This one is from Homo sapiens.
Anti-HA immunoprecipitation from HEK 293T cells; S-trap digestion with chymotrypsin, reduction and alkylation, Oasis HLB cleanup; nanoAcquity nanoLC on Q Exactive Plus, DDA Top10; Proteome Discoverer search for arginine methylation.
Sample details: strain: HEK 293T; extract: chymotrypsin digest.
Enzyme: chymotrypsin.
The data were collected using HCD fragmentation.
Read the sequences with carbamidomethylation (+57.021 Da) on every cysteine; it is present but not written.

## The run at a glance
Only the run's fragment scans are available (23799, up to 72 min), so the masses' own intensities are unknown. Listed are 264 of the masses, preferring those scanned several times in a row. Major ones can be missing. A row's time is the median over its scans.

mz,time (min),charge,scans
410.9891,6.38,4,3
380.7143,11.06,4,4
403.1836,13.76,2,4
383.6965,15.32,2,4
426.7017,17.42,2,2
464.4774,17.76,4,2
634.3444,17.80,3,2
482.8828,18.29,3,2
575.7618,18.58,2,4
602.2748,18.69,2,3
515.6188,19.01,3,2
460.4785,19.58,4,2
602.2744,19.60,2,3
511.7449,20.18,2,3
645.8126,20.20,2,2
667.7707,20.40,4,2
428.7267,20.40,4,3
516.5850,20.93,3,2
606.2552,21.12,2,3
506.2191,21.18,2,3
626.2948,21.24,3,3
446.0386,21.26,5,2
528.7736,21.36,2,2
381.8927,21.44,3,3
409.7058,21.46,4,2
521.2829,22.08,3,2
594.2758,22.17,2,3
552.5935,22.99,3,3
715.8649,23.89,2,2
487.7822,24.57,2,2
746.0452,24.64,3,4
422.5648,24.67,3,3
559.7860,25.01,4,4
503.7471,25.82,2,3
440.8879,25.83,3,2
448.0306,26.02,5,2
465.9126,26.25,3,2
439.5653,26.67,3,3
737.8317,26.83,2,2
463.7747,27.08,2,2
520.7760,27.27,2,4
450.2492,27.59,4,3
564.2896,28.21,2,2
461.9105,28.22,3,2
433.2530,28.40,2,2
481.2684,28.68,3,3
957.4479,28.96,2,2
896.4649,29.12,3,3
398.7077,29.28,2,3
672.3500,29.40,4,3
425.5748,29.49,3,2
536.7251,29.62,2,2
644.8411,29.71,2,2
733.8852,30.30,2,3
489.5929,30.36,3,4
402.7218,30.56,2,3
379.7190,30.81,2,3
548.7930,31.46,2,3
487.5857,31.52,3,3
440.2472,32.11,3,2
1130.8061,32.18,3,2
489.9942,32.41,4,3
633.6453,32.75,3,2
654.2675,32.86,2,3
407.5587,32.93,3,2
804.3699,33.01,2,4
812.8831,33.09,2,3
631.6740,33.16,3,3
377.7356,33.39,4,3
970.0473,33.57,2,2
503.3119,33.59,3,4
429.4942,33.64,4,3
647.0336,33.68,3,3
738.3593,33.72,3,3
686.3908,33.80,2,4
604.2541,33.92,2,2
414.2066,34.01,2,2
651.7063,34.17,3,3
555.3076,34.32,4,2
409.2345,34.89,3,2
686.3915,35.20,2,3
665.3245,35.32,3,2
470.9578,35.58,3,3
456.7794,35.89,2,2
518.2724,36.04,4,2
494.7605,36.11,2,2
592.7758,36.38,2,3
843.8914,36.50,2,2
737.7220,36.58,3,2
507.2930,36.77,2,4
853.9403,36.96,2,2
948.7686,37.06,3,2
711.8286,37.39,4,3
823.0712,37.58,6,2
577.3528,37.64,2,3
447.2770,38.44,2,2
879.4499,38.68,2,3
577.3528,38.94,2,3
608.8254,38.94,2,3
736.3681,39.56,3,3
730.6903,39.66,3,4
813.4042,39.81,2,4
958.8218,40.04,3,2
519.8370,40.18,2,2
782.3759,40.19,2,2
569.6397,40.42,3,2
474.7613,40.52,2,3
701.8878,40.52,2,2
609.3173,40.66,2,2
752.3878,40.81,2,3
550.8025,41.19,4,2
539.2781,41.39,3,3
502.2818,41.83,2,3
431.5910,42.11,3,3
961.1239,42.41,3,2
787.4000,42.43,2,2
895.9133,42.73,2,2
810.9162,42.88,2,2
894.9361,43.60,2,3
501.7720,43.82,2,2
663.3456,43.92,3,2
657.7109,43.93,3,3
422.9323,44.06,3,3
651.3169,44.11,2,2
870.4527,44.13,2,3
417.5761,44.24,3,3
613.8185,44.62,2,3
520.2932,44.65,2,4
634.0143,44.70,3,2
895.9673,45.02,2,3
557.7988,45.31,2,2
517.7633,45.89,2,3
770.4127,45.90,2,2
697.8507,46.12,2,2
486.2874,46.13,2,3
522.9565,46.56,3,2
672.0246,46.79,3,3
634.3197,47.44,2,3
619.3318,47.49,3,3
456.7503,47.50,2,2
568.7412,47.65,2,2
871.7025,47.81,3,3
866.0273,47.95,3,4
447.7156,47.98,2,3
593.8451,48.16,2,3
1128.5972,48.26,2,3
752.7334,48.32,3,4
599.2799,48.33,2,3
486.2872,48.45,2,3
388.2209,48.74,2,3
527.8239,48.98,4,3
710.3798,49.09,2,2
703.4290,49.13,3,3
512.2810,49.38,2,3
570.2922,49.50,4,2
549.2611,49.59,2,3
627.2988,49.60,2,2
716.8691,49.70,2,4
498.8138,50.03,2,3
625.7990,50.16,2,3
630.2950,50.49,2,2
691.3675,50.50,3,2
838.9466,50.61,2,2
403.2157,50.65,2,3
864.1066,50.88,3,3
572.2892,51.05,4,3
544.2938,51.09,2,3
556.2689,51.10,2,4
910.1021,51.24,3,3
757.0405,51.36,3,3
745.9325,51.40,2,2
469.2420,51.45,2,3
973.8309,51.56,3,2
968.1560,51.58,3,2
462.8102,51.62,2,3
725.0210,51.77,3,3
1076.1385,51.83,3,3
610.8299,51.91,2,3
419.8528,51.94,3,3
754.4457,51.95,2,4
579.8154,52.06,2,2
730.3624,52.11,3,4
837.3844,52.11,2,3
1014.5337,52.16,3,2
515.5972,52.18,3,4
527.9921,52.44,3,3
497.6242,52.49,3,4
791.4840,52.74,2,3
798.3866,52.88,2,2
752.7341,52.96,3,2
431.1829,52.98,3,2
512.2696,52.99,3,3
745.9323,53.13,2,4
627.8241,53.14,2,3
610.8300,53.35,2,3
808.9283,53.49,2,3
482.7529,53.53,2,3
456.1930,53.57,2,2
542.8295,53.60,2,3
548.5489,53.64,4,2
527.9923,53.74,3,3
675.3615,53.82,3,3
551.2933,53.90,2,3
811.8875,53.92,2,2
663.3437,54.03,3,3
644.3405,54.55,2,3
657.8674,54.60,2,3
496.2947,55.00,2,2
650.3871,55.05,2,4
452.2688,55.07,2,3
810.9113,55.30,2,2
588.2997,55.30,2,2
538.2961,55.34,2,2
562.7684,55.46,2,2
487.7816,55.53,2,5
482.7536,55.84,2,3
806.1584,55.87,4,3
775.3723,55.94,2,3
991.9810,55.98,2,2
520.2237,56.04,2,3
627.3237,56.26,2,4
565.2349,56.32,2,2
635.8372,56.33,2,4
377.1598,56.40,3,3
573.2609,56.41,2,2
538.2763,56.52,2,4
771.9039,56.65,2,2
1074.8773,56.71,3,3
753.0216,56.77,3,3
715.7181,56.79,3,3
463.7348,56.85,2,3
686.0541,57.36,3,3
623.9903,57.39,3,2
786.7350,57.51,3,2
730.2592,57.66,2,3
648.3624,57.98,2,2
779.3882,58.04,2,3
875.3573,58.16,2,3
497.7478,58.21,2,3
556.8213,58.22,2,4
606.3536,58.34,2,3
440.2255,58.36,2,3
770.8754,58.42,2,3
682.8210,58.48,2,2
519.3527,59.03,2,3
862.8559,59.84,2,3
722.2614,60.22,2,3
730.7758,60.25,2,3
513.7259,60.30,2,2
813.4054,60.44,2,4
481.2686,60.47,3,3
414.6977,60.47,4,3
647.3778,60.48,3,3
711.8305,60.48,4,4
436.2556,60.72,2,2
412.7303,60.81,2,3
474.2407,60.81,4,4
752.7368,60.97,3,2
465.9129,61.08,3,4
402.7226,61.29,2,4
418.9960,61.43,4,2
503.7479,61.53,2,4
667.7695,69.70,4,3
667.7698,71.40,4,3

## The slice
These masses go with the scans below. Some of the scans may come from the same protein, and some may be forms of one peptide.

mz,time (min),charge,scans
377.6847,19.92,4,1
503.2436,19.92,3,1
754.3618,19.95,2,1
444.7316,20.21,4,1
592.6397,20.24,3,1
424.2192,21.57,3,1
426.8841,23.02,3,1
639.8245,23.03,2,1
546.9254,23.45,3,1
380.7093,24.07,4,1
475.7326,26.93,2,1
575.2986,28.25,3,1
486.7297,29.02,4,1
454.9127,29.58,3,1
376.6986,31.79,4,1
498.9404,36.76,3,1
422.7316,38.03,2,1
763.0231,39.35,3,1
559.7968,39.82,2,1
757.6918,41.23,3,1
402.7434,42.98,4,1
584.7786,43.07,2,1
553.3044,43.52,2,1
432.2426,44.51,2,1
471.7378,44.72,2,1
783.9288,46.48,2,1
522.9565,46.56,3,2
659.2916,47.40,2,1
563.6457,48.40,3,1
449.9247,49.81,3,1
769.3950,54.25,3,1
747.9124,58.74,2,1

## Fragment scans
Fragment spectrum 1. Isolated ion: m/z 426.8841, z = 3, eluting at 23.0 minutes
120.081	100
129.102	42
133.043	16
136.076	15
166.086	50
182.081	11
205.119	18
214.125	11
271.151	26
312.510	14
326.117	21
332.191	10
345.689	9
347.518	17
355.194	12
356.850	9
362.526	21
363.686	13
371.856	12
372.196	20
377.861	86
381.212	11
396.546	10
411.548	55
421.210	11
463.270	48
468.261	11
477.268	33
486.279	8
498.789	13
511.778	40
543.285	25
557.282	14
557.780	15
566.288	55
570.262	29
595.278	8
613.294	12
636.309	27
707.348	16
Likeliest peptide: RNPSDRKVCF
Conf.: almost certain
Protein: Vesicle-associated membrane protein-associated protein A (VAPA, Q9P0L0)
Marked peaks: 120.08 (imm. F), 166.09 (y1), 477.27 (b8 2+), 570.26 (b5), 271.15 (b2), 326.12 (y2), 133.04 (imm. C(cam)), 557.78 (b9 2+ M+1), 557.28 (b9 2+), 363.69 (b6 2+), 355.19 (y5 2+), 468.26 (b8-H2O 2+), 421.21 (prec-NH3 3+)

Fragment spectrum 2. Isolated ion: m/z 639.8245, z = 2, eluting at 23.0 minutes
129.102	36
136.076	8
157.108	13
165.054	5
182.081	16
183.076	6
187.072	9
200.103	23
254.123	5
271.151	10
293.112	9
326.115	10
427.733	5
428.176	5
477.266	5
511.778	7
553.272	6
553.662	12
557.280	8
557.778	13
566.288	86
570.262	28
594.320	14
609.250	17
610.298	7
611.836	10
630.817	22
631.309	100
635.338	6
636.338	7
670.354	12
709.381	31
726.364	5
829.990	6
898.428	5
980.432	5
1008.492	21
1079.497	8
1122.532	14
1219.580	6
The same neutral mass as scan 1, in a different charge state and at about the same time. The peaks in common include scan 1's b2, b5, b8 2+, b9 2+ and y2.
Likeliest peptide: RNPSDRKVCF
Conf.: almost certain
Protein: Vesicle-associated membrane protein-associated protein A (VAPA, Q9P0L0)
Marked peaks: 631.31 (prec-NH3 2+), 709.38 (y5), 570.26 (b5), 630.82 (prec-H2O 2+), 1008.49 (y8), 1122.53 (y9), 326.12 (y2), 271.15 (b2), 557.28 (b9 2+), 477.27 (b8 2+), 427.73 (b7 2+), 726.36 (b6), 254.12 (b2-NH3)

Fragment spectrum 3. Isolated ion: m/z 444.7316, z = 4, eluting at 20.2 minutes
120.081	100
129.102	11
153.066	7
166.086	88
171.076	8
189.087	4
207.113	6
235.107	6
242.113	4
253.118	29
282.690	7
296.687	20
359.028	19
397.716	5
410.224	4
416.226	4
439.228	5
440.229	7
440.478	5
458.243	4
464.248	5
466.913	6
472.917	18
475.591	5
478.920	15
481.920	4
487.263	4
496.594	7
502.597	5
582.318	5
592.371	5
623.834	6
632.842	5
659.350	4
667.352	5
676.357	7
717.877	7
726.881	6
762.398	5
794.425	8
Likeliest peptide: RKVAHSDKPGSTSTASF
Conf.: almost certain
Protein: Vesicle-associated membrane protein-associated protein A (VAPA, Q9P0L0)
Marked peaks: 120.08 (imm. F), 166.09 (y1), 253.12 (y2), 296.69 (b5 2+), 794.43 (b7), 171.08 (int ST-H2O), 676.36 (b13 2+), 717.88 (b14-H2O 2+), 440.23 (prec-H2O 4+), 726.88 (b14 2+), 235.11 (y2-H2O), 623.83 (b12-H2O 2+), 667.35 (b13-H2O 2+), 397.72 (b7 2+), 632.84 (b12 2+), 440.48 (prec-NH3 4+), 582.32 (b11 2+), 592.37 (b5), 762.40 (b15 2+), 242.11 (int PGS), 189.09 (int ST)

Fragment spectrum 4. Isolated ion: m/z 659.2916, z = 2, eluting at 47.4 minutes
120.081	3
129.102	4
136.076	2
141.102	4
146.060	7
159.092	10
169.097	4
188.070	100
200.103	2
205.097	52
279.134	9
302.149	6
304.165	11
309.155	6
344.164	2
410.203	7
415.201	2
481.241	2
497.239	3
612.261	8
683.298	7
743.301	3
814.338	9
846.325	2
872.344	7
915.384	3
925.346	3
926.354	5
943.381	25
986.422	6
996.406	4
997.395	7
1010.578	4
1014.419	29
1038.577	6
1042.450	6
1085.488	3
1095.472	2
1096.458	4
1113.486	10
Likeliest peptide: APPNTSDMEAVW
Conf.: almost certain
Protein: Vesicle-associated membrane protein-associated protein A (VAPA, Q9P0L0)
Marked peaks: 205.10 (y1), 1014.42 (b10), 943.38 (b9), 304.17 (y2), 159.09 (imm. W), 1113.49 (b11), 814.34 (b8), 612.26 (int PPNTSD), 410.20 (int PPNT), 997.40 (b10-NH3), 683.30 (b7), 309.16 (int PPN), 986.42 (a10), 926.35 (b9-NH3), 996.41 (b10-H2O), 141.10 (a2), 169.10 (b2), 1096.46 (b11-NH3), 1085.49 (a11), 915.38 (a9), 481.24 (b5), 1095.47 (b11-H2O)

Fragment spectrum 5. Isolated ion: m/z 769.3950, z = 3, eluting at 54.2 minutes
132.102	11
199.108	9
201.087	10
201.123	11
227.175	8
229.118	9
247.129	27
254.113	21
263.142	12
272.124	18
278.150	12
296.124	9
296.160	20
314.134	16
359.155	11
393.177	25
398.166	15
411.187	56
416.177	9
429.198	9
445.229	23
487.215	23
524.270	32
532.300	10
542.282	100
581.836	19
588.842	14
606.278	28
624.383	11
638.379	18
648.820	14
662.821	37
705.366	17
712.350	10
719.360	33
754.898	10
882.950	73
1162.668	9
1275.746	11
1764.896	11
Likeliest peptide: (ac)-ASASGAMAKHEQILVLDPPTDL
Conf.: almost certain
Protein: Vesicle-associated membrane protein-associated protein A (VAPA, Q9P0L0)
Marked peaks: 542.28 (y5), 882.95 (b17 2+), 411.19 (int DPPT), 662.82 (b13 2+), 719.36 (b14 2+), 524.27 (y5-H2O), 606.28 (b12 2+), 247.13 (y2), 445.23 (y4), 487.22 (b6), 254.11 (b3-H2O), 296.16 (int PPT), 272.12 (b3), 314.13 (int PTD), 398.17 (b5-H2O), 278.15 (int PPT-H2O), 359.16 (b4), 132.10 (y1), 1764.90 (b17), 201.09 (b2), 416.18 (b5), 229.12 (y2-H2O), 296.12 (int PTD-H2O), 199.11 (int PT), 227.18 (int IL)

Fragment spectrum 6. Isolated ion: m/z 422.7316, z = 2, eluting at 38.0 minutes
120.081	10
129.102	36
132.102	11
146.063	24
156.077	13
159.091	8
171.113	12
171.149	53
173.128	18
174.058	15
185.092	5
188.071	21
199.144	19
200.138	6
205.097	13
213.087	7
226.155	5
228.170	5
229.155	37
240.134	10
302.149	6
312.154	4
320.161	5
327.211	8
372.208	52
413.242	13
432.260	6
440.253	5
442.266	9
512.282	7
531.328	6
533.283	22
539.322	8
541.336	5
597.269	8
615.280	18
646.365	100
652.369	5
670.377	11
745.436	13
Likeliest peptide: TPDVKVW
Conf.: almost certain
Protein: Transducin beta-like protein 2 (TBL2, Q9Y4P3)
Marked peaks: 372.21 (y6 2+), 205.10 (y1), 171.11 (a2), 442.27 (int DVKV), 159.09 (imm. W), 539.32 (int PDVKV), 531.33 (y4), 432.26 (y3), 440.25 (int PDVK), 312.15 (int PDV)
Probable second peptide in the scan: VVLGRPGF/2 at m/z 422.76, with 199.14 (b2), 320.16 (y3), 533.28 (y5), 646.37 (y6), 745.44 (y7)

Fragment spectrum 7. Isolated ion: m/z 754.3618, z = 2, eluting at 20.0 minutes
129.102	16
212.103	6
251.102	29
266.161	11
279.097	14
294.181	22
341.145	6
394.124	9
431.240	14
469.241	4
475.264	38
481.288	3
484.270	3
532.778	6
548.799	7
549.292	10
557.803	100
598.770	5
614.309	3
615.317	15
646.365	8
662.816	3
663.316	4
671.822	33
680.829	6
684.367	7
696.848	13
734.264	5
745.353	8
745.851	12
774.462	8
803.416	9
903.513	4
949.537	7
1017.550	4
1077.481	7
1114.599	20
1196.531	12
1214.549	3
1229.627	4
Likeliest peptide: DYDPNEKSKHKF
Conf.: almost certain
Protein: Vesicle-associated membrane protein-associated protein A (VAPA, Q9P0L0) (or a close relative)
Marked peaks: 557.80 (y9 2+), 671.82 (b11 2+), 251.10 (a2), 294.18 (y2), 1114.60 (y9), 615.32 (y10 2+), 279.10 (b2), 431.24 (y3), 696.85 (y11 2+), 1196.53 (b10-H2O), 745.85 (prec-NH3 2+), 266.16 (int KH), 549.29 (y9-NH3 2+), 394.12 (b3), 745.35 (prec-H2O 2+), 646.37 (y5), 774.46 (y6), 548.80 (y9-H2O 2+), 684.37 (int PNEKSK), 1077.48 (b9), 341.15 (int PNE), 212.10 (int PN), 598.77 (b10-H2O 2+), 734.26 (b6), 469.24 (int PNEK), 1229.63 (y10), 1017.55 (y8), 663.32 (b11-NH3 2+), 481.29 (int KSKH), 1214.55 (b10), 662.82 (b11-H2O 2+)

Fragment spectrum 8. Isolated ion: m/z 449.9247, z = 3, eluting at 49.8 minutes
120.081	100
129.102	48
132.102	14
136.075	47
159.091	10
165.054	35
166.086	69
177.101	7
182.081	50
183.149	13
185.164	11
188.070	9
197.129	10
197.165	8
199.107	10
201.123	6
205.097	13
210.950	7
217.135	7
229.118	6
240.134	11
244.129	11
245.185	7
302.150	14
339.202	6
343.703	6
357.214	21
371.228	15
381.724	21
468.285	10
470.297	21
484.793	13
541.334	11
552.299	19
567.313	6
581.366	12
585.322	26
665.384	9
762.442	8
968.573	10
Likeliest peptide: KDLLDPIKELY via the M+1 peak
Conf.: almost certain
Protein: E3 ubiquitin-protein ligase MYCBP2 (MYCBP2, O75592)
Marked peaks: 182.08 (y1), 136.08 (imm. Y), 585.32 (b5), 357.21 (b3), 470.30 (b4), 381.72 (y6 2+), 552.30 (y4), 371.23 (int IKE), 581.37 (int PIKEL), 244.13 (b2), 468.29 (int PIKE), 665.38 (y5), 762.44 (y6), 339.20 (b3-H2O), 567.31 (b5-H2O)

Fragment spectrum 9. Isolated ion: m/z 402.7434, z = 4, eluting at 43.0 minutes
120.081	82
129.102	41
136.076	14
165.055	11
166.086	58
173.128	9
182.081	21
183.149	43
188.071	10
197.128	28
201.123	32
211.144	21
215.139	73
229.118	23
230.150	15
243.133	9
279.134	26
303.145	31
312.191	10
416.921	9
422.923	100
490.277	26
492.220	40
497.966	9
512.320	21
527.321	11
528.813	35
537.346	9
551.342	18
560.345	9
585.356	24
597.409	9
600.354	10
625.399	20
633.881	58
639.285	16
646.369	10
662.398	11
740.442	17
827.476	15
Likeliest peptide: VELPITKSPKIVHF
Conf.: almost certain
Protein: E3 ubiquitin-protein ligase MYCBP2 (MYCBP2, O75592)
Marked peaks: 422.92 (y11 3+), 120.08 (imm. F), 215.14 (int IT), 166.09 (y1), 633.88 (y11 2+), 183.15 (int LP-CO), 528.81 (y9 2+), 201.12 (a2), 303.15 (y2), 197.13 (int IT-H2O), 585.36 (y10 2+), 229.12 (b2), 211.14 (int LP), 740.44 (y6), 827.48 (y7), 230.15 (int TK), 527.32 (int PITKS), 312.19 (int PIT), 243.13 (int EL)

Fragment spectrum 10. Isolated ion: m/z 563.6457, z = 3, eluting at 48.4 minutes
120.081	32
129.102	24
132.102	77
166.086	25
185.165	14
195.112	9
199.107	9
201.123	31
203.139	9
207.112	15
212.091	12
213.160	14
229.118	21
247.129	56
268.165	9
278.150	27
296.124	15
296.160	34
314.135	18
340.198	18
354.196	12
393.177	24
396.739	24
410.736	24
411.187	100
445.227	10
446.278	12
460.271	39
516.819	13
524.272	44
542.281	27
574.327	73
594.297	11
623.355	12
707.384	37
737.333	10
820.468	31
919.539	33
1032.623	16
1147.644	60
Relative to scan 5, this peptide measures about 617.25 Da lighter. Shared peaks include scan 5's y1, y2, y4 and y5. Shifted by that mass, divided by the ion's charge: scan 5's b13 2+ to 354.20 (b6 2+ here), b14 2+ to 410.74 (b7 2+ here), b17 to 1147.64 (b10 here), b17 2+ to 574.33 (b10 2+ here).
Likeliest peptide: AKHEQILVLDPPTDL
Conf.: almost certain
Protein: Vesicle-associated membrane protein-associated protein A (VAPA, Q9P0L0)
Marked peaks: 411.19 (int DPPT), 132.10 (y1), 574.33 (b10 2+), 1147.64 (b10), 247.13 (y2), 524.27 (y5-H2O), 460.27 (b8 2+), 707.38 (b6), 296.16 (int PPT), 919.54 (b8), 820.47 (b7), 278.15 (int PPT-H2O), 542.28 (y5), 410.74 (b7 2+), 229.12 (y2-H2O), 314.14 (int PTD), 1032.62 (b9), 296.12 (int PTD-H2O), 213.16 (int LV), 185.17 (int LV-CO), 516.82 (b9 2+), 354.20 (b6 2+), 594.30 (b5), 445.23 (y4), 199.11 (int PT), 195.11 (int PP)

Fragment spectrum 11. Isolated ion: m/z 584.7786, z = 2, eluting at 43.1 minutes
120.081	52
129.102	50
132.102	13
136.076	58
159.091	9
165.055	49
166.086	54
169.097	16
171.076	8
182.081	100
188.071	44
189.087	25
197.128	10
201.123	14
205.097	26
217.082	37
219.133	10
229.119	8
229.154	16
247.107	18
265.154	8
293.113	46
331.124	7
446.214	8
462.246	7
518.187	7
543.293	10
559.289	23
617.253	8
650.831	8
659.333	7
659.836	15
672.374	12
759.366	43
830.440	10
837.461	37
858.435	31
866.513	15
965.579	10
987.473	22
Likeliest peptide: KLWDTDVEY
Conf.: highly likely
Protein: Transducin beta-like protein 2 (TBL2, Q9Y4P3)
Marked peaks: 182.08 (y1), 136.08 (imm. Y), 293.11 (y2-H2O), 759.37 (b6), 858.44 (b7), 987.47 (b8), 543.29 (b4), 830.44 (a7), 159.09 (imm. W), 518.19 (int WDTD)

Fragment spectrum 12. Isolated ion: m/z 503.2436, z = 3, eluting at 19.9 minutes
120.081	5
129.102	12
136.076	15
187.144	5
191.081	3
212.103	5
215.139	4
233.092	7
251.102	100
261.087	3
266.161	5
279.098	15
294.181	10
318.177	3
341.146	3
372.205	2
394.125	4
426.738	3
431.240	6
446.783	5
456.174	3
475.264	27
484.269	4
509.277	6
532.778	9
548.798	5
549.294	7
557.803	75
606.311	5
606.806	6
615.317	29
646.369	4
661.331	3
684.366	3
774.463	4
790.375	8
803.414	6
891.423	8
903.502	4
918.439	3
Same neutral mass as scan 7, at another charge and at about the same time. Recurring here: that scan's b2, b3, y2, y3, y5, y6, y9 2+ and y10 2+.
Likeliest peptide: DYDPNEKSKHKF
Conf.: almost certain
Protein: Vesicle-associated membrane protein-associated protein A (VAPA, Q9P0L0) (or a close relative)
Marked peaks: 251.10 (a2), 557.80 (y9 2+), 615.32 (y10 2+), 279.10 (b2), 136.08 (imm. Y), 294.18 (y2), 549.29 (y9-NH3 2+), 431.24 (y3), 509.28 (y8 2+), 606.81 (y10-NH3 2+), 548.80 (y9-H2O 2+), 212.10 (int PN), 606.31 (y10-H2O 2+), 266.16 (int KH), 120.08 (imm. F), 646.37 (y5), 903.50 (y7), 774.46 (y6), 394.13 (b3), 261.09 (b2-H2O), 341.15 (int PNE), 684.37 (int PNEKSK), 456.17 (int DPNE), 372.21 (y9 3+)

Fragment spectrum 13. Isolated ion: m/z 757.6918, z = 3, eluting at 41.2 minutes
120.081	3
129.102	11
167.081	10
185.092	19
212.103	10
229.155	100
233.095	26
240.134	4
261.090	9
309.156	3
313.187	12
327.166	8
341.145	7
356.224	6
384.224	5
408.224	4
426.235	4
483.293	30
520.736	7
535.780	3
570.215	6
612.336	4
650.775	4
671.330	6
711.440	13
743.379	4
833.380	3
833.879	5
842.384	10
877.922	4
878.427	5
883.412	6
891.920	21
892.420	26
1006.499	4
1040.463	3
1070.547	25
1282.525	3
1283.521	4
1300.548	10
Likeliest peptide: EMPNENDKLNDMEPSKAVPL
Conf.: about even
Protein: Vesicle-associated membrane protein-associated protein A (VAPA, Q9P0L0), if the peptide is right
Marked peaks: 229.16 (y2), 483.29 (int PSKAV), 233.10 (a2), 185.09 (int PS), 711.44 (y7), 313.19 (int PSK), 167.08 (int PS-H2O), 212.10 (int PN), 1300.55 (b11), 261.09 (b2), 341.15 (int PNE), 356.22 (y7 2+), 570.22 (int PNEND), 384.22 (int PSKA), 1283.52 (b11-NH3), 650.78 (b11 2+), 1282.53 (b11-H2O)

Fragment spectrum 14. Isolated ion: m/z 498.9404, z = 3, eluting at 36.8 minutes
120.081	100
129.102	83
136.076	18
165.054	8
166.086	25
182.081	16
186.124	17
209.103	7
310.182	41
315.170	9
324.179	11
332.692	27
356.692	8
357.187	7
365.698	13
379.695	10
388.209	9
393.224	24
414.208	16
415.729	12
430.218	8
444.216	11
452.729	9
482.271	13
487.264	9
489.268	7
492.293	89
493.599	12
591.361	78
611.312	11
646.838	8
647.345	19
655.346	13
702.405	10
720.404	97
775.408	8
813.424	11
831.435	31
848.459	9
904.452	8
Likeliest peptide: GKKGEFQEVVRAF
Conf.: almost certain
Protein: Transducin beta-like protein 2 (TBL2, Q9Y4P3)
Marked peaks: 120.08 (imm. F), 720.40 (y6), 492.29 (y4), 591.36 (y5), 831.44 (y7-NH3), 166.09 (y1), 393.22 (y3), 647.35 (b6), 186.12 (b2), 482.27 (b5-H2O), 655.35 (y11 2+), 415.73 (y7-H2O 2+), 444.22 (b8-NH3 2+), 324.18 (b6 2+), 379.70 (b7-NH3 2+), 388.21 (b7 2+), 848.46 (y7), 452.73 (b8 2+), 904.45 (b8), 646.84 (y11-NH3 2+), 775.41 (b7), 489.27 (y8-H2O 2+)

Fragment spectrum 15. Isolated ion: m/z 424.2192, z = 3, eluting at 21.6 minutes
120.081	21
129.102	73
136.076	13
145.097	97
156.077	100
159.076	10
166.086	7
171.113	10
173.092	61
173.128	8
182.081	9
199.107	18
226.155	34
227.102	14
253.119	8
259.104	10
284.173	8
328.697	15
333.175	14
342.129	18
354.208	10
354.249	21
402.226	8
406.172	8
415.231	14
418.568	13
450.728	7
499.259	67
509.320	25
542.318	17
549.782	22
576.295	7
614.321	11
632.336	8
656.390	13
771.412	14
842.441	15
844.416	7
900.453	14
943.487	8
Likeliest peptide: TATPEDFPKKH
Conf.: almost certain
Protein: Transducin beta-like protein 2 (TBL2, Q9Y4P3)
Marked peaks: 156.08 (y1), 145.10 (a2), 499.26 (y8 2+), 173.09 (b2), 226.16 (int PK), 509.32 (y4), 549.78 (y9 2+), 120.08 (imm. F), 354.25 (int PKK), 199.11 (int TP), 342.13 (int PED), 328.70 (y5 2+), 771.41 (y6), 900.45 (y7), 333.18 (y8 3+), 227.10 (int PE), 656.39 (y5), 171.11 (int TP-CO), 284.17 (y2), 450.73 (y7 2+), 576.30 (y10-H2O 2+)

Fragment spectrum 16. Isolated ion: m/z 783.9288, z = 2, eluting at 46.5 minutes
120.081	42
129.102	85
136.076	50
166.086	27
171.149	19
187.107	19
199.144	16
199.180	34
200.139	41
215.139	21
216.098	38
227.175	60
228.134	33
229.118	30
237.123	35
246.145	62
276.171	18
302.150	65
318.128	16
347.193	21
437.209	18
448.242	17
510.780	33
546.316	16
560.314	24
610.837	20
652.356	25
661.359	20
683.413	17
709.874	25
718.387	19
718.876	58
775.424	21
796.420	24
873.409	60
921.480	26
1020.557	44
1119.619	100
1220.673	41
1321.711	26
Likeliest peptide: KFKGPFTDVVTTNL
Conf.: almost certain
Protein: Vesicle-associated membrane protein-associated protein A (VAPA, Q9P0L0)
Marked peaks: 1119.62 (b10), 302.15 (int GPF), 246.15 (y2), 1020.56 (b9), 120.08 (imm. F), 1220.67 (b11), 216.10 (int TN), 510.78 (b9 2+), 228.13 (y2-H2O), 229.12 (y2-NH3), 1321.71 (b12), 921.48 (b8), 709.87 (b13-NH3 2+), 652.36 (b12-H2O 2+), 560.31 (b10 2+), 775.42 (prec-NH3 2+), 347.19 (y3), 661.36 (b12 2+), 610.84 (b11 2+), 171.15 (int VV-CO), 718.39 (b13 2+), 276.17 (b2), 448.24 (y4), 199.14 (int VV)

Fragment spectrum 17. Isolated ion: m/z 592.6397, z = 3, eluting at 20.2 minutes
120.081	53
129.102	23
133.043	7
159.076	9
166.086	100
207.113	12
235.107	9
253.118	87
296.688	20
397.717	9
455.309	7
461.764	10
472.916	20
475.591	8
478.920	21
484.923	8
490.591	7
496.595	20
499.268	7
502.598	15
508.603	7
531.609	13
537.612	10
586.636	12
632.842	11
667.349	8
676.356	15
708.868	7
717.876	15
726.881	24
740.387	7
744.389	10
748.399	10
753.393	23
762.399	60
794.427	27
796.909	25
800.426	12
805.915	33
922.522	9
The same neutral mass as scan 3, at another charge and at about the same time. The peaks in common include that scan's b7, b7 2+, b12 2+, b13 2+, b14 2+, b15 2+, y1 and y2.
Likeliest peptide: RKVAHSDKPGSTSTASF
Conf.: almost certain
Protein: Vesicle-associated membrane protein-associated protein A (VAPA, Q9P0L0)
Marked peaks: 166.09 (y1), 253.12 (y2), 762.40 (b15 2+), 120.08 (imm. F), 805.92 (b16 2+), 794.43 (b7), 796.91 (b16-H2O 2+), 726.88 (b14 2+), 753.39 (b15-H2O 2+), 296.69 (b5 2+), 717.88 (b14-H2O 2+), 676.36 (b13 2+), 586.64 (prec-H2O 3+), 632.84 (b12 2+), 461.76 (b8 2+), 159.08 (int AS), 235.11 (y2-H2O), 397.72 (b7 2+), 922.52 (b8), 667.35 (b13-H2O 2+), 455.31 (b4)

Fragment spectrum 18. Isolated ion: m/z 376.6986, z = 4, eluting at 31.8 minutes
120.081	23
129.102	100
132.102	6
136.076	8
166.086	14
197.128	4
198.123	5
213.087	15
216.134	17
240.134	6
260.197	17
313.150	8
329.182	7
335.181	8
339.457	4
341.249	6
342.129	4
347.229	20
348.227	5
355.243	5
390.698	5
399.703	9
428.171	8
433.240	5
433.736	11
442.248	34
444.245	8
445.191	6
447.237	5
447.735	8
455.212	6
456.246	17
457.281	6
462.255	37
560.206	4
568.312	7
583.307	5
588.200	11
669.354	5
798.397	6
Likeliest peptide: KEAKPDELMDSKL
Conf.: almost certain
Protein: Vesicle-associated membrane protein-associated protein A (VAPA, Q9P0L0)
Marked peaks: 462.26 (y4), 347.23 (y3), 456.25 (b8 2+), 260.20 (y2), 399.70 (b7 2+), 335.18 (b6 2+), 444.25 (y4-H2O), 447.74 (b8-NH3 2+), 329.18 (b3), 798.40 (b7), 457.28 (b4), 240.13 (b2-H2O), 455.21 (int PDEL), 132.10 (y1), 447.24 (b8-H2O 2+), 390.70 (b7-H2O 2+), 669.35 (b6), 342.13 (int PDE)

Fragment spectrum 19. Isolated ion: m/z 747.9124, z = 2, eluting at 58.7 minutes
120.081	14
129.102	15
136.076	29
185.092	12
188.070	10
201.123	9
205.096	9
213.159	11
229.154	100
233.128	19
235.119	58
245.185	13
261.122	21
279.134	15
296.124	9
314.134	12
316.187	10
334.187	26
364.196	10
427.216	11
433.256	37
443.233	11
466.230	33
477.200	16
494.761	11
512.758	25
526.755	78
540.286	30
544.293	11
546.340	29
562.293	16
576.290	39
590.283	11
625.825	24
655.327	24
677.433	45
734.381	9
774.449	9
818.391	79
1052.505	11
Likeliest peptide: YPSEILDPHVVLL
Conf.: almost certain
Protein: Nuclear pore complex protein Nup88 (NUP88, Q99567)
Marked peaks: 818.39 (b7), 526.76 (b9 2+), 235.12 (int PH), 677.43 (y6), 576.29 (b10 2+), 433.26 (int PHVV), 546.34 (int PHVVL), 136.08 (imm. Y), 334.19 (int PHV), 625.83 (b11 2+), 655.33 (int PSEILD), 261.12 (b2), 233.13 (a2), 477.20 (b4), 245.19 (y2), 185.09 (int PS), 314.13 (int PSE), 427.22 (int PSEI), 590.28 (b5), 213.16 (int VL), 1052.51 (b9), 296.12 (int PSE-H2O), 774.45 (y7-H2O)

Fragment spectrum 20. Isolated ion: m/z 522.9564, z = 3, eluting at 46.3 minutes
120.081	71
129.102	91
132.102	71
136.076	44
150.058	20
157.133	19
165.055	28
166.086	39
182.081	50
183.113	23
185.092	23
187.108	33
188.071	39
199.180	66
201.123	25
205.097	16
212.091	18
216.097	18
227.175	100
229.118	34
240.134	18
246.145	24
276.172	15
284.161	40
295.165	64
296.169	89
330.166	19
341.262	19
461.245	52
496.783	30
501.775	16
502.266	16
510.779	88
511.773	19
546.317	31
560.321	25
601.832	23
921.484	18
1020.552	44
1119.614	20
Same neutral mass as scan 16, in a different charge state and at about the same time. Recurring here: scan 16's b2, b8, b9, b9 2+, b10 and y2.
Likeliest peptide: KFKGPFTDVVTTNL
Conf.: highly likely
Protein: Vesicle-associated membrane protein-associated protein A (VAPA, Q9P0L0)
Marked peaks: 510.78 (b9 2+), 132.10 (y1), 120.08 (imm. F), 461.25 (b8 2+), 1020.55 (b9), 229.12 (y2-NH3), 246.15 (y2), 601.83 (b11-H2O 2+), 1119.61 (b10), 330.17 (y3-NH3), 921.48 (b8), 501.78 (b9-H2O 2+), 502.27 (b9-NH3 2+), 276.17 (b2)

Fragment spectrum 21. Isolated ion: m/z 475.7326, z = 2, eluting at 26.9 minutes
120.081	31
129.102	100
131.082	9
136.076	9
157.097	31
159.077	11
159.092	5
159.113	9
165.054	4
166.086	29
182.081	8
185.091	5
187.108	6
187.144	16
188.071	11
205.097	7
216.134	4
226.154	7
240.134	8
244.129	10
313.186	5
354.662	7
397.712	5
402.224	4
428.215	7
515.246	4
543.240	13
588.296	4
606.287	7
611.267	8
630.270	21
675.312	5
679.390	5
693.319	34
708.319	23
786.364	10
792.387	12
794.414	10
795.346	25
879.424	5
Likeliest peptide: ASVSKDGTW
Conf.: almost certain
Protein: Transducin beta-like protein 2 (TBL2, Q9Y4P3)
Marked peaks: 693.32 (y6), 792.39 (y7), 159.08 (b2), 131.08 (a2), 240.13 (b3-H2O), 606.29 (y5), 205.10 (y1), 675.31 (y6-H2O), 159.09 (imm. W), 879.42 (y8), 588.30 (b6)

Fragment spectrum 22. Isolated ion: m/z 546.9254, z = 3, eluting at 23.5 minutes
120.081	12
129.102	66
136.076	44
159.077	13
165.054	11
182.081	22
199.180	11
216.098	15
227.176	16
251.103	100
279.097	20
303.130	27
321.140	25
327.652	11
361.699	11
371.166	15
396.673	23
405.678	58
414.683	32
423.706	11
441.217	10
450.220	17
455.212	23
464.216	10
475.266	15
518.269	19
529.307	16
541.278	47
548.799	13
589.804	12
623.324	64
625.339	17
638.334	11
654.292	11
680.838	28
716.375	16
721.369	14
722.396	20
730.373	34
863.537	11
Relative to scan 7, the neutral mass is about 131.05 Da heavier. Recurring here: that scan's b2. Moved by the same mass, divided by the ion's charge: that scan's y9 2+ to 623.32 (y10 2+ here), y10 2+ to 680.84 (y11 2+ here).
Likeliest peptide: DYDPNEKSKHKFM
Conf.: about even
Protein: Vesicle-associated membrane protein-associated protein A (VAPA, Q9P0L0) (or a close relative), if the peptide is right
Marked peaks: 251.10 (a2), 623.32 (y10 2+), 136.08 (imm. Y), 680.84 (y11 2+), 279.10 (b2), 120.08 (imm. F)

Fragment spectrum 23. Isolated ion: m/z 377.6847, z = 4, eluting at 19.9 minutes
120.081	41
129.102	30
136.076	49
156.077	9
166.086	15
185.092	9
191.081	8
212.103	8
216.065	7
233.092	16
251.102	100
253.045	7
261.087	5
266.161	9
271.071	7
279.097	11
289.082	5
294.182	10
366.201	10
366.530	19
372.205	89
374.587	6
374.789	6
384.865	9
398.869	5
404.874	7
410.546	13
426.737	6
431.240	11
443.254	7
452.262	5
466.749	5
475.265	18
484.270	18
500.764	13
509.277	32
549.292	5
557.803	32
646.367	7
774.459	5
The same neutral mass as scan 7, at another charge and at about the same time. Recurring here: scan 7's b2, y2, y3, y5, y6 and y9 2+.
Likeliest peptide: DYDPNEKSKHKF
Conf.: almost certain
Protein: Vesicle-associated membrane protein-associated protein A (VAPA, Q9P0L0) (or a close relative)
Marked peaks: 251.10 (a2), 372.21 (y9 3+), 136.08 (imm. Y), 120.08 (imm. F), 557.80 (y9 2+), 509.28 (y8 2+), 166.09 (y1), 500.76 (y8-NH3 2+), 410.55 (y10 3+), 279.10 (b2), 431.24 (y3), 294.18 (y2), 266.16 (int KH), 212.10 (int PN), 443.25 (y7-H2O 2+), 646.37 (y5), 549.29 (y9-NH3 2+), 774.46 (y6), 261.09 (b2-H2O)

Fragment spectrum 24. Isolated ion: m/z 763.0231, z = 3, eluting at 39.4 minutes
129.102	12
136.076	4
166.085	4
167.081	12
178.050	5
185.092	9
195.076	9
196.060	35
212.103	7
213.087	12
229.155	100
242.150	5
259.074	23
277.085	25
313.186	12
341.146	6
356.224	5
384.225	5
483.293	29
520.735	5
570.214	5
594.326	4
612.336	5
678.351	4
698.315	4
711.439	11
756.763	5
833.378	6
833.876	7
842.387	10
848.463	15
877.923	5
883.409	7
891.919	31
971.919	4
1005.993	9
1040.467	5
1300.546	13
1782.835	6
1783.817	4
Likeliest peptide: EM(ox)PNENDKLNDMEPSKAVPL
Conf.: about even
Protein: Vesicle-associated membrane protein-associated protein A (VAPA, Q9P0L0), if the peptide is right
Marked peaks: 229.16 (y2), 483.29 (int PSKAV), 277.09 (b2), 259.07 (b2-H2O), 213.09 (b2-CH4SO), 313.19 (int PSK), 167.08 (int PS-H2O), 711.44 (y7), 185.09 (int PS), 1005.99 (y18 2+), 212.10 (int PN), 341.15 (int PNE), 570.21 (int PNEND), 384.23 (int PSKA), 356.22 (y7 2+), 971.92 (b17-NH3 2+), 698.32 (int PNENDK)

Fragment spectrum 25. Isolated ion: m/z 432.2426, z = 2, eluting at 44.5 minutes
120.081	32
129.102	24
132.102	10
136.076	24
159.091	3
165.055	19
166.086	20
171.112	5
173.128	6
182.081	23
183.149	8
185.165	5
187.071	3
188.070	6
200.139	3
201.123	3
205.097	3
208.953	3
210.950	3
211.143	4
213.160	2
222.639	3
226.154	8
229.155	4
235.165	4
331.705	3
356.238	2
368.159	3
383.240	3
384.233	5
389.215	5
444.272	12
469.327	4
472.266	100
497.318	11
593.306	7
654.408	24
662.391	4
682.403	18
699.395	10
Likeliest peptide: RAPFPLY
Conf.: less likely
Protein: Guanine nucleotide-exchange factor SEC12 (PREB, Q9HCU5), if the peptide is right
Marked peaks: 472.27 (b4), 120.08 (imm. F), 136.08 (imm. Y), 654.41 (a6), 182.08 (y1), 682.40 (b6), 444.27 (a4), 183.15 (int PL-CO), 211.14 (int PL)

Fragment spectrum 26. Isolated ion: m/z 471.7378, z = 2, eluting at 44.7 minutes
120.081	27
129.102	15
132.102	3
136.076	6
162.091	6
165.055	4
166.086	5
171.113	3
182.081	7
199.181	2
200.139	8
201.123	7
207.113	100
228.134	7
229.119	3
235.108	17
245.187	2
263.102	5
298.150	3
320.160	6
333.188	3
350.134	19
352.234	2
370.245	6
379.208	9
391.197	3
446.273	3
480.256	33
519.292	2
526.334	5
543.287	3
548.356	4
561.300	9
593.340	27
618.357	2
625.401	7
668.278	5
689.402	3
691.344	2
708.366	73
Likeliest peptide: SFDITGRF
Conf.: highly likely
Lower-ranked matches: SFDIFGRT (less likely)
Different peptides fit this precursor.
Protein: Transducin beta-like protein 2 (TBL2, Q9Y4P3)
Marked peaks (top candidate): 207.11 (a2), 708.37 (y6), 480.26 (y4), 593.34 (y5), 120.08 (imm. F), 350.13 (b3), 235.11 (b2), 379.21 (y3), 201.12 (int DI-CO), 166.09 (y1), 263.10 (int FD), 229.12 (int DI), 691.34 (y6-NH3)

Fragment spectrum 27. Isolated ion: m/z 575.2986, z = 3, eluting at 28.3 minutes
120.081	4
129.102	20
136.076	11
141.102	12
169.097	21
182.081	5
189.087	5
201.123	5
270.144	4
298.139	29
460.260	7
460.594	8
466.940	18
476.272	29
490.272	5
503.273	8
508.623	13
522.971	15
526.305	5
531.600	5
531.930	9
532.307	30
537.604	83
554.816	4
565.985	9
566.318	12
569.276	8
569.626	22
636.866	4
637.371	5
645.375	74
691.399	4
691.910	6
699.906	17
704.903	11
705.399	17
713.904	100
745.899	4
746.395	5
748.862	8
Likeliest peptide: SEENRHLRDEGLRL
Conf.: about even
Protein: Vesicle-associated membrane protein-associated protein A (VAPA, Q9P0L0), if the peptide is right
Marked peaks: 569.63 (prec-NH3 3+), 569.28 (b9 2+), 460.59 (y11 3+ M+1), 503.27 (y12 3+), 460.26 (y11 3+), 746.40 (y12-NH3 2+ M+1), 189.09 (a2), 745.90 (y12-NH3 2+), 554.82 (y9 2+)

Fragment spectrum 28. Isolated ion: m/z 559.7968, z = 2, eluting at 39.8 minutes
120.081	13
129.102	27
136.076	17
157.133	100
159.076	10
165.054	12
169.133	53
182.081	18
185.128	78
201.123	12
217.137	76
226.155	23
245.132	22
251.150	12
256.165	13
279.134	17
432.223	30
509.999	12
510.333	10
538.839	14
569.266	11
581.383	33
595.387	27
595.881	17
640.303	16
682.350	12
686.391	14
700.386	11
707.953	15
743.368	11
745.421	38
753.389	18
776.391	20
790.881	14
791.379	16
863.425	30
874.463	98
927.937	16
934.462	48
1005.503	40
Likeliest peptide: ALASGSSIHLY
Conf.: almost certain
Protein: Transducin beta-like protein 2 (TBL2, Q9Y4P3)
Marked peaks: 157.13 (a2), 185.13 (b2), 934.46 (y9), 863.43 (y8), 432.22 (y3), 776.39 (y7), 182.08 (y1), 136.08 (imm. Y), 256.17 (b3)

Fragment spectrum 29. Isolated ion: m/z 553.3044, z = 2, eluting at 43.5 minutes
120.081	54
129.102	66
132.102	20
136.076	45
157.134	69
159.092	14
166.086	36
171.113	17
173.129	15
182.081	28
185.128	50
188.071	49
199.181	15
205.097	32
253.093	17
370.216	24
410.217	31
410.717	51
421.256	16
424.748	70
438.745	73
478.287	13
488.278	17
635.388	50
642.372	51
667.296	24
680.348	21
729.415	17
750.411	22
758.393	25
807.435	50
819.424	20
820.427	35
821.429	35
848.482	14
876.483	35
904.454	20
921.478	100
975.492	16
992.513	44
Likeliest peptide: LANGDTLRVF
Conf.: almost certain
Protein: Transducin beta-like protein 2 (TBL2, Q9Y4P3)
Marked peaks: 921.48 (y8), 157.13 (a2), 120.08 (imm. F), 185.13 (b2), 635.39 (y5), 807.44 (y7), 992.51 (y9), 166.09 (y1), 750.41 (y6), 904.45 (y8-NH3), 975.49 (y9-NH3), 421.26 (y3)

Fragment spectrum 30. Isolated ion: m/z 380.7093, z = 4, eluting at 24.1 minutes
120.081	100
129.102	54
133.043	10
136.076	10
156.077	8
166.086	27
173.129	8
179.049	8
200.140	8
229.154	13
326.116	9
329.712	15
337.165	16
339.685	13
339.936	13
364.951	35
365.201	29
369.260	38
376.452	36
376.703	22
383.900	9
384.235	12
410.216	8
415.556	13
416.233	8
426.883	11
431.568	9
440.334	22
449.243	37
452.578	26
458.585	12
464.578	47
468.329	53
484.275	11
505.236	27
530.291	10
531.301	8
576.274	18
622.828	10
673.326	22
Against scan 1, the neutral mass is about 241.18 Da heavier. Recurring here: that scan's y1 and y2. Shifted by that mass, divided by the ion's charge: scan 1's b6 2+ to 484.28 (b8 2+ here).
Likeliest peptide: KLRNPSDRKVCF
Conf.: highly likely
Protein: Vesicle-associated membrane protein-associated protein A (VAPA, Q9P0L0)
Marked peaks: 120.08 (imm. F), 464.58 (y11 3+), 376.45 (prec-NH3 4+), 166.09 (y1), 376.70 (prec-NH3 4+ M+1), 384.24 (int LRN), 484.28 (b8 2+), 426.88 (y10 3+), 133.04 (imm. C(cam)), 326.12 (y2)

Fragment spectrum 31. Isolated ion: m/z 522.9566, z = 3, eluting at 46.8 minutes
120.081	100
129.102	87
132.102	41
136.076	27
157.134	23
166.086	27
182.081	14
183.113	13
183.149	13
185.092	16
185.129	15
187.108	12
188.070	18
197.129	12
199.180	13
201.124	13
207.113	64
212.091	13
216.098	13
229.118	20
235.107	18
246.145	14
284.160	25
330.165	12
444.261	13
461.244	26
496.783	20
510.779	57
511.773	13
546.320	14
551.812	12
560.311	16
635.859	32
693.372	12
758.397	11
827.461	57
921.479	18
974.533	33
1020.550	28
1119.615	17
The same precursor as scan 20 and at about the same time. Shared peaks include scan 20's b8, b8 2+, b9, b9 2+, b10, y1 and y2.
Likeliest peptide: KFKGPFTDVVTTNL
Conf.: highly likely
Protein: Vesicle-associated membrane protein-associated protein A (VAPA, Q9P0L0)
Marked peaks: 120.08 (imm. F), 510.78 (b9 2+), 132.10 (y1), 1020.55 (b9), 461.24 (b8 2+), 229.12 (y2-NH3), 921.48 (b8), 1119.62 (b10), 560.31 (b10 2+), 246.15 (y2), 444.26 (b4-NH3), 330.17 (y3-NH3)

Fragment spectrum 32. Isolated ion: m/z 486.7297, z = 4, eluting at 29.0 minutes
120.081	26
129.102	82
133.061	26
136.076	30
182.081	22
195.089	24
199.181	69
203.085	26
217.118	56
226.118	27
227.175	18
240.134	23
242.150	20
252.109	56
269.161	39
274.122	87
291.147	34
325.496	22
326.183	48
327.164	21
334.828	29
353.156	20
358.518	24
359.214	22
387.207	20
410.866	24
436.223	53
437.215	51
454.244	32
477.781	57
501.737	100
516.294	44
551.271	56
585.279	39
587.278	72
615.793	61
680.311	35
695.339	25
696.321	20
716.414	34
Likeliest peptide: HNTPGHRAMVEEMQGHL
Conf.: almost certain
Protein: Transducin beta-like protein 2 (TBL2, Q9Y4P3)
Marked peaks: 501.74 (b9 2+), 615.79 (b11 2+), 551.27 (b10 2+), 252.11 (b2), 436.22 (b8 2+), 437.22 (y4-NH3), 326.18 (y3), 585.28 (y5), 269.16 (y2), 680.31 (b12 2+), 291.15 (b8 3+), 454.24 (y4), 334.83 (b9 3+), 203.09 (int AM), 195.09 (int GH), 410.87 (b11 3+), 353.16 (b3), 696.32 (y6-H2O)

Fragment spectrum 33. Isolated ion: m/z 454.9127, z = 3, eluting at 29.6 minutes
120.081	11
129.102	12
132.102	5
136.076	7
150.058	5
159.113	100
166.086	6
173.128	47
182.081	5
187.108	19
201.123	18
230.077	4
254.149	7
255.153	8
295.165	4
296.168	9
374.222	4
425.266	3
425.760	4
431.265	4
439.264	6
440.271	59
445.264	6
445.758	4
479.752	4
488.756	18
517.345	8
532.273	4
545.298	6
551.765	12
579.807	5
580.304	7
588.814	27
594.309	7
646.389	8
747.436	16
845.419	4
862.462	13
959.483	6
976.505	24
Likeliest peptide: SVSLNDTETRKL
Conf.: almost certain
Protein: Vesicle-associated membrane protein-associated protein A (VAPA, Q9P0L0)
Marked peaks: 159.11 (a2), 173.13 (int SL-CO), 588.81 (y10 2+), 976.51 (y8), 187.11 (b2), 201.12 (int SL), 488.76 (y8 2+), 747.44 (y6), 862.46 (y7), 517.35 (y4), 646.39 (y5), 580.30 (y10-NH3 2+), 545.30 (y9 2+), 959.48 (y8-NH3), 132.10 (y1), 579.81 (y10-H2O 2+), 374.22 (y6 2+), 479.75 (y8-H2O 2+), 230.08 (int ND)

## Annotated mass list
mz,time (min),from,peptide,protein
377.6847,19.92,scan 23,DYDPNEKSKHKF,VAPA (or a close relative)
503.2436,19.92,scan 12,DYDPNEKSKHKF,VAPA (or a close relative)
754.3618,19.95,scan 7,DYDPNEKSKHKF,VAPA (or a close relative)
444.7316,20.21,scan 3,RKVAHSDKPGSTSTASF,VAPA
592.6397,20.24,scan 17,RKVAHSDKPGSTSTASF,VAPA
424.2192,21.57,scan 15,TATPEDFPKKH,TBL2
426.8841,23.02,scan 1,RNPSDRKVCF,VAPA
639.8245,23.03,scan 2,RNPSDRKVCF,VAPA
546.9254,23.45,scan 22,DYDPNEKSKHKFM (uncertain),"VAPA (or a close relative), if the peptide is right"
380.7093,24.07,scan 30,KLRNPSDRKVCF,VAPA
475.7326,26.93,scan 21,ASVSKDGTW,TBL2
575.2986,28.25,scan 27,SEENRHLRDEGLRL (uncertain),"VAPA, if the peptide is right"
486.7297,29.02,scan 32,HNTPGHRAMVEEMQGHL,TBL2
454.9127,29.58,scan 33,SVSLNDTETRKL,VAPA
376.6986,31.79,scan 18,KEAKPDELMDSKL,VAPA
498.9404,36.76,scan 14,GKKGEFQEVVRAF,TBL2
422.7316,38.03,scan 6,TPDVKVW,TBL2
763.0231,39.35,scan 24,EM(ox)PNENDKLNDMEPSKAVPL (uncertain),"VAPA, if the peptide is right"
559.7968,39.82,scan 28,ALASGSSIHLY,TBL2
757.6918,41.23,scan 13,EMPNENDKLNDMEPSKAVPL (uncertain),"VAPA, if the peptide is right"
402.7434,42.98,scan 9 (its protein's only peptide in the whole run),VELPITKSPKIVHF,MYCBP2 (rests on one peptide)
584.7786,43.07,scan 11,KLWDTDVEY,TBL2
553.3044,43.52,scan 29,LANGDTLRVF,TBL2
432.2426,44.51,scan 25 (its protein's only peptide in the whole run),RAPFPLY (only a guess),"PREB, if the peptide is right (rests on one peptide)"
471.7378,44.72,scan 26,SFDITGRF,TBL2
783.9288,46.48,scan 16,KFKGPFTDVVTTNL,VAPA
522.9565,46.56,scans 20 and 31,KFKGPFTDVVTTNL,VAPA
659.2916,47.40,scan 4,APPNTSDMEAVW,VAPA
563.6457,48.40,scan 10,AKHEQILVLDPPTDL,VAPA
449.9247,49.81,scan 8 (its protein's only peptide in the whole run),KDLLDPIKELY via the M+1 peak,MYCBP2 (rests on one peptide)
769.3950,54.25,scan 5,(ac)-ASASGAMAKHEQILVLDPPTDL,VAPA
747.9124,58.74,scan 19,YPSEILDPHVVLL,NUP88

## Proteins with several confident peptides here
- Scans 1, 2, 3, 4, 5, 7, 10, 12, 16, 17, 18, 20, 23, 30, 31 and 33: 10 peptides of Vesicle-associated membrane protein-associated protein A (VAPA, Q9P0L0). These scans cover residues 2-49, 84-95, 102-126, 164-175 and 204-220 of its 249 residues. 1 of the peptides could also come from a close relative. Scans 13, 22, 24 and 27 may belong here too.
- Scans 6, 11, 14, 15, 21, 26, 28, 29 and 32: 9 peptides of Transducin beta-like protein 2 (TBL2, Q9Y4P3). These scans cover residues 155-164, 177-187, 250-256, 261-273, 295-312, 347-357, 380-387 and 400-416 of its 447 residues.
- Scans 8 and 9: 2 peptides of E3 ubiquitin-protein ligase MYCBP2 (MYCBP2, O75592). These scans cover residues 572-585 and 4488-4498 of its 4678 residues.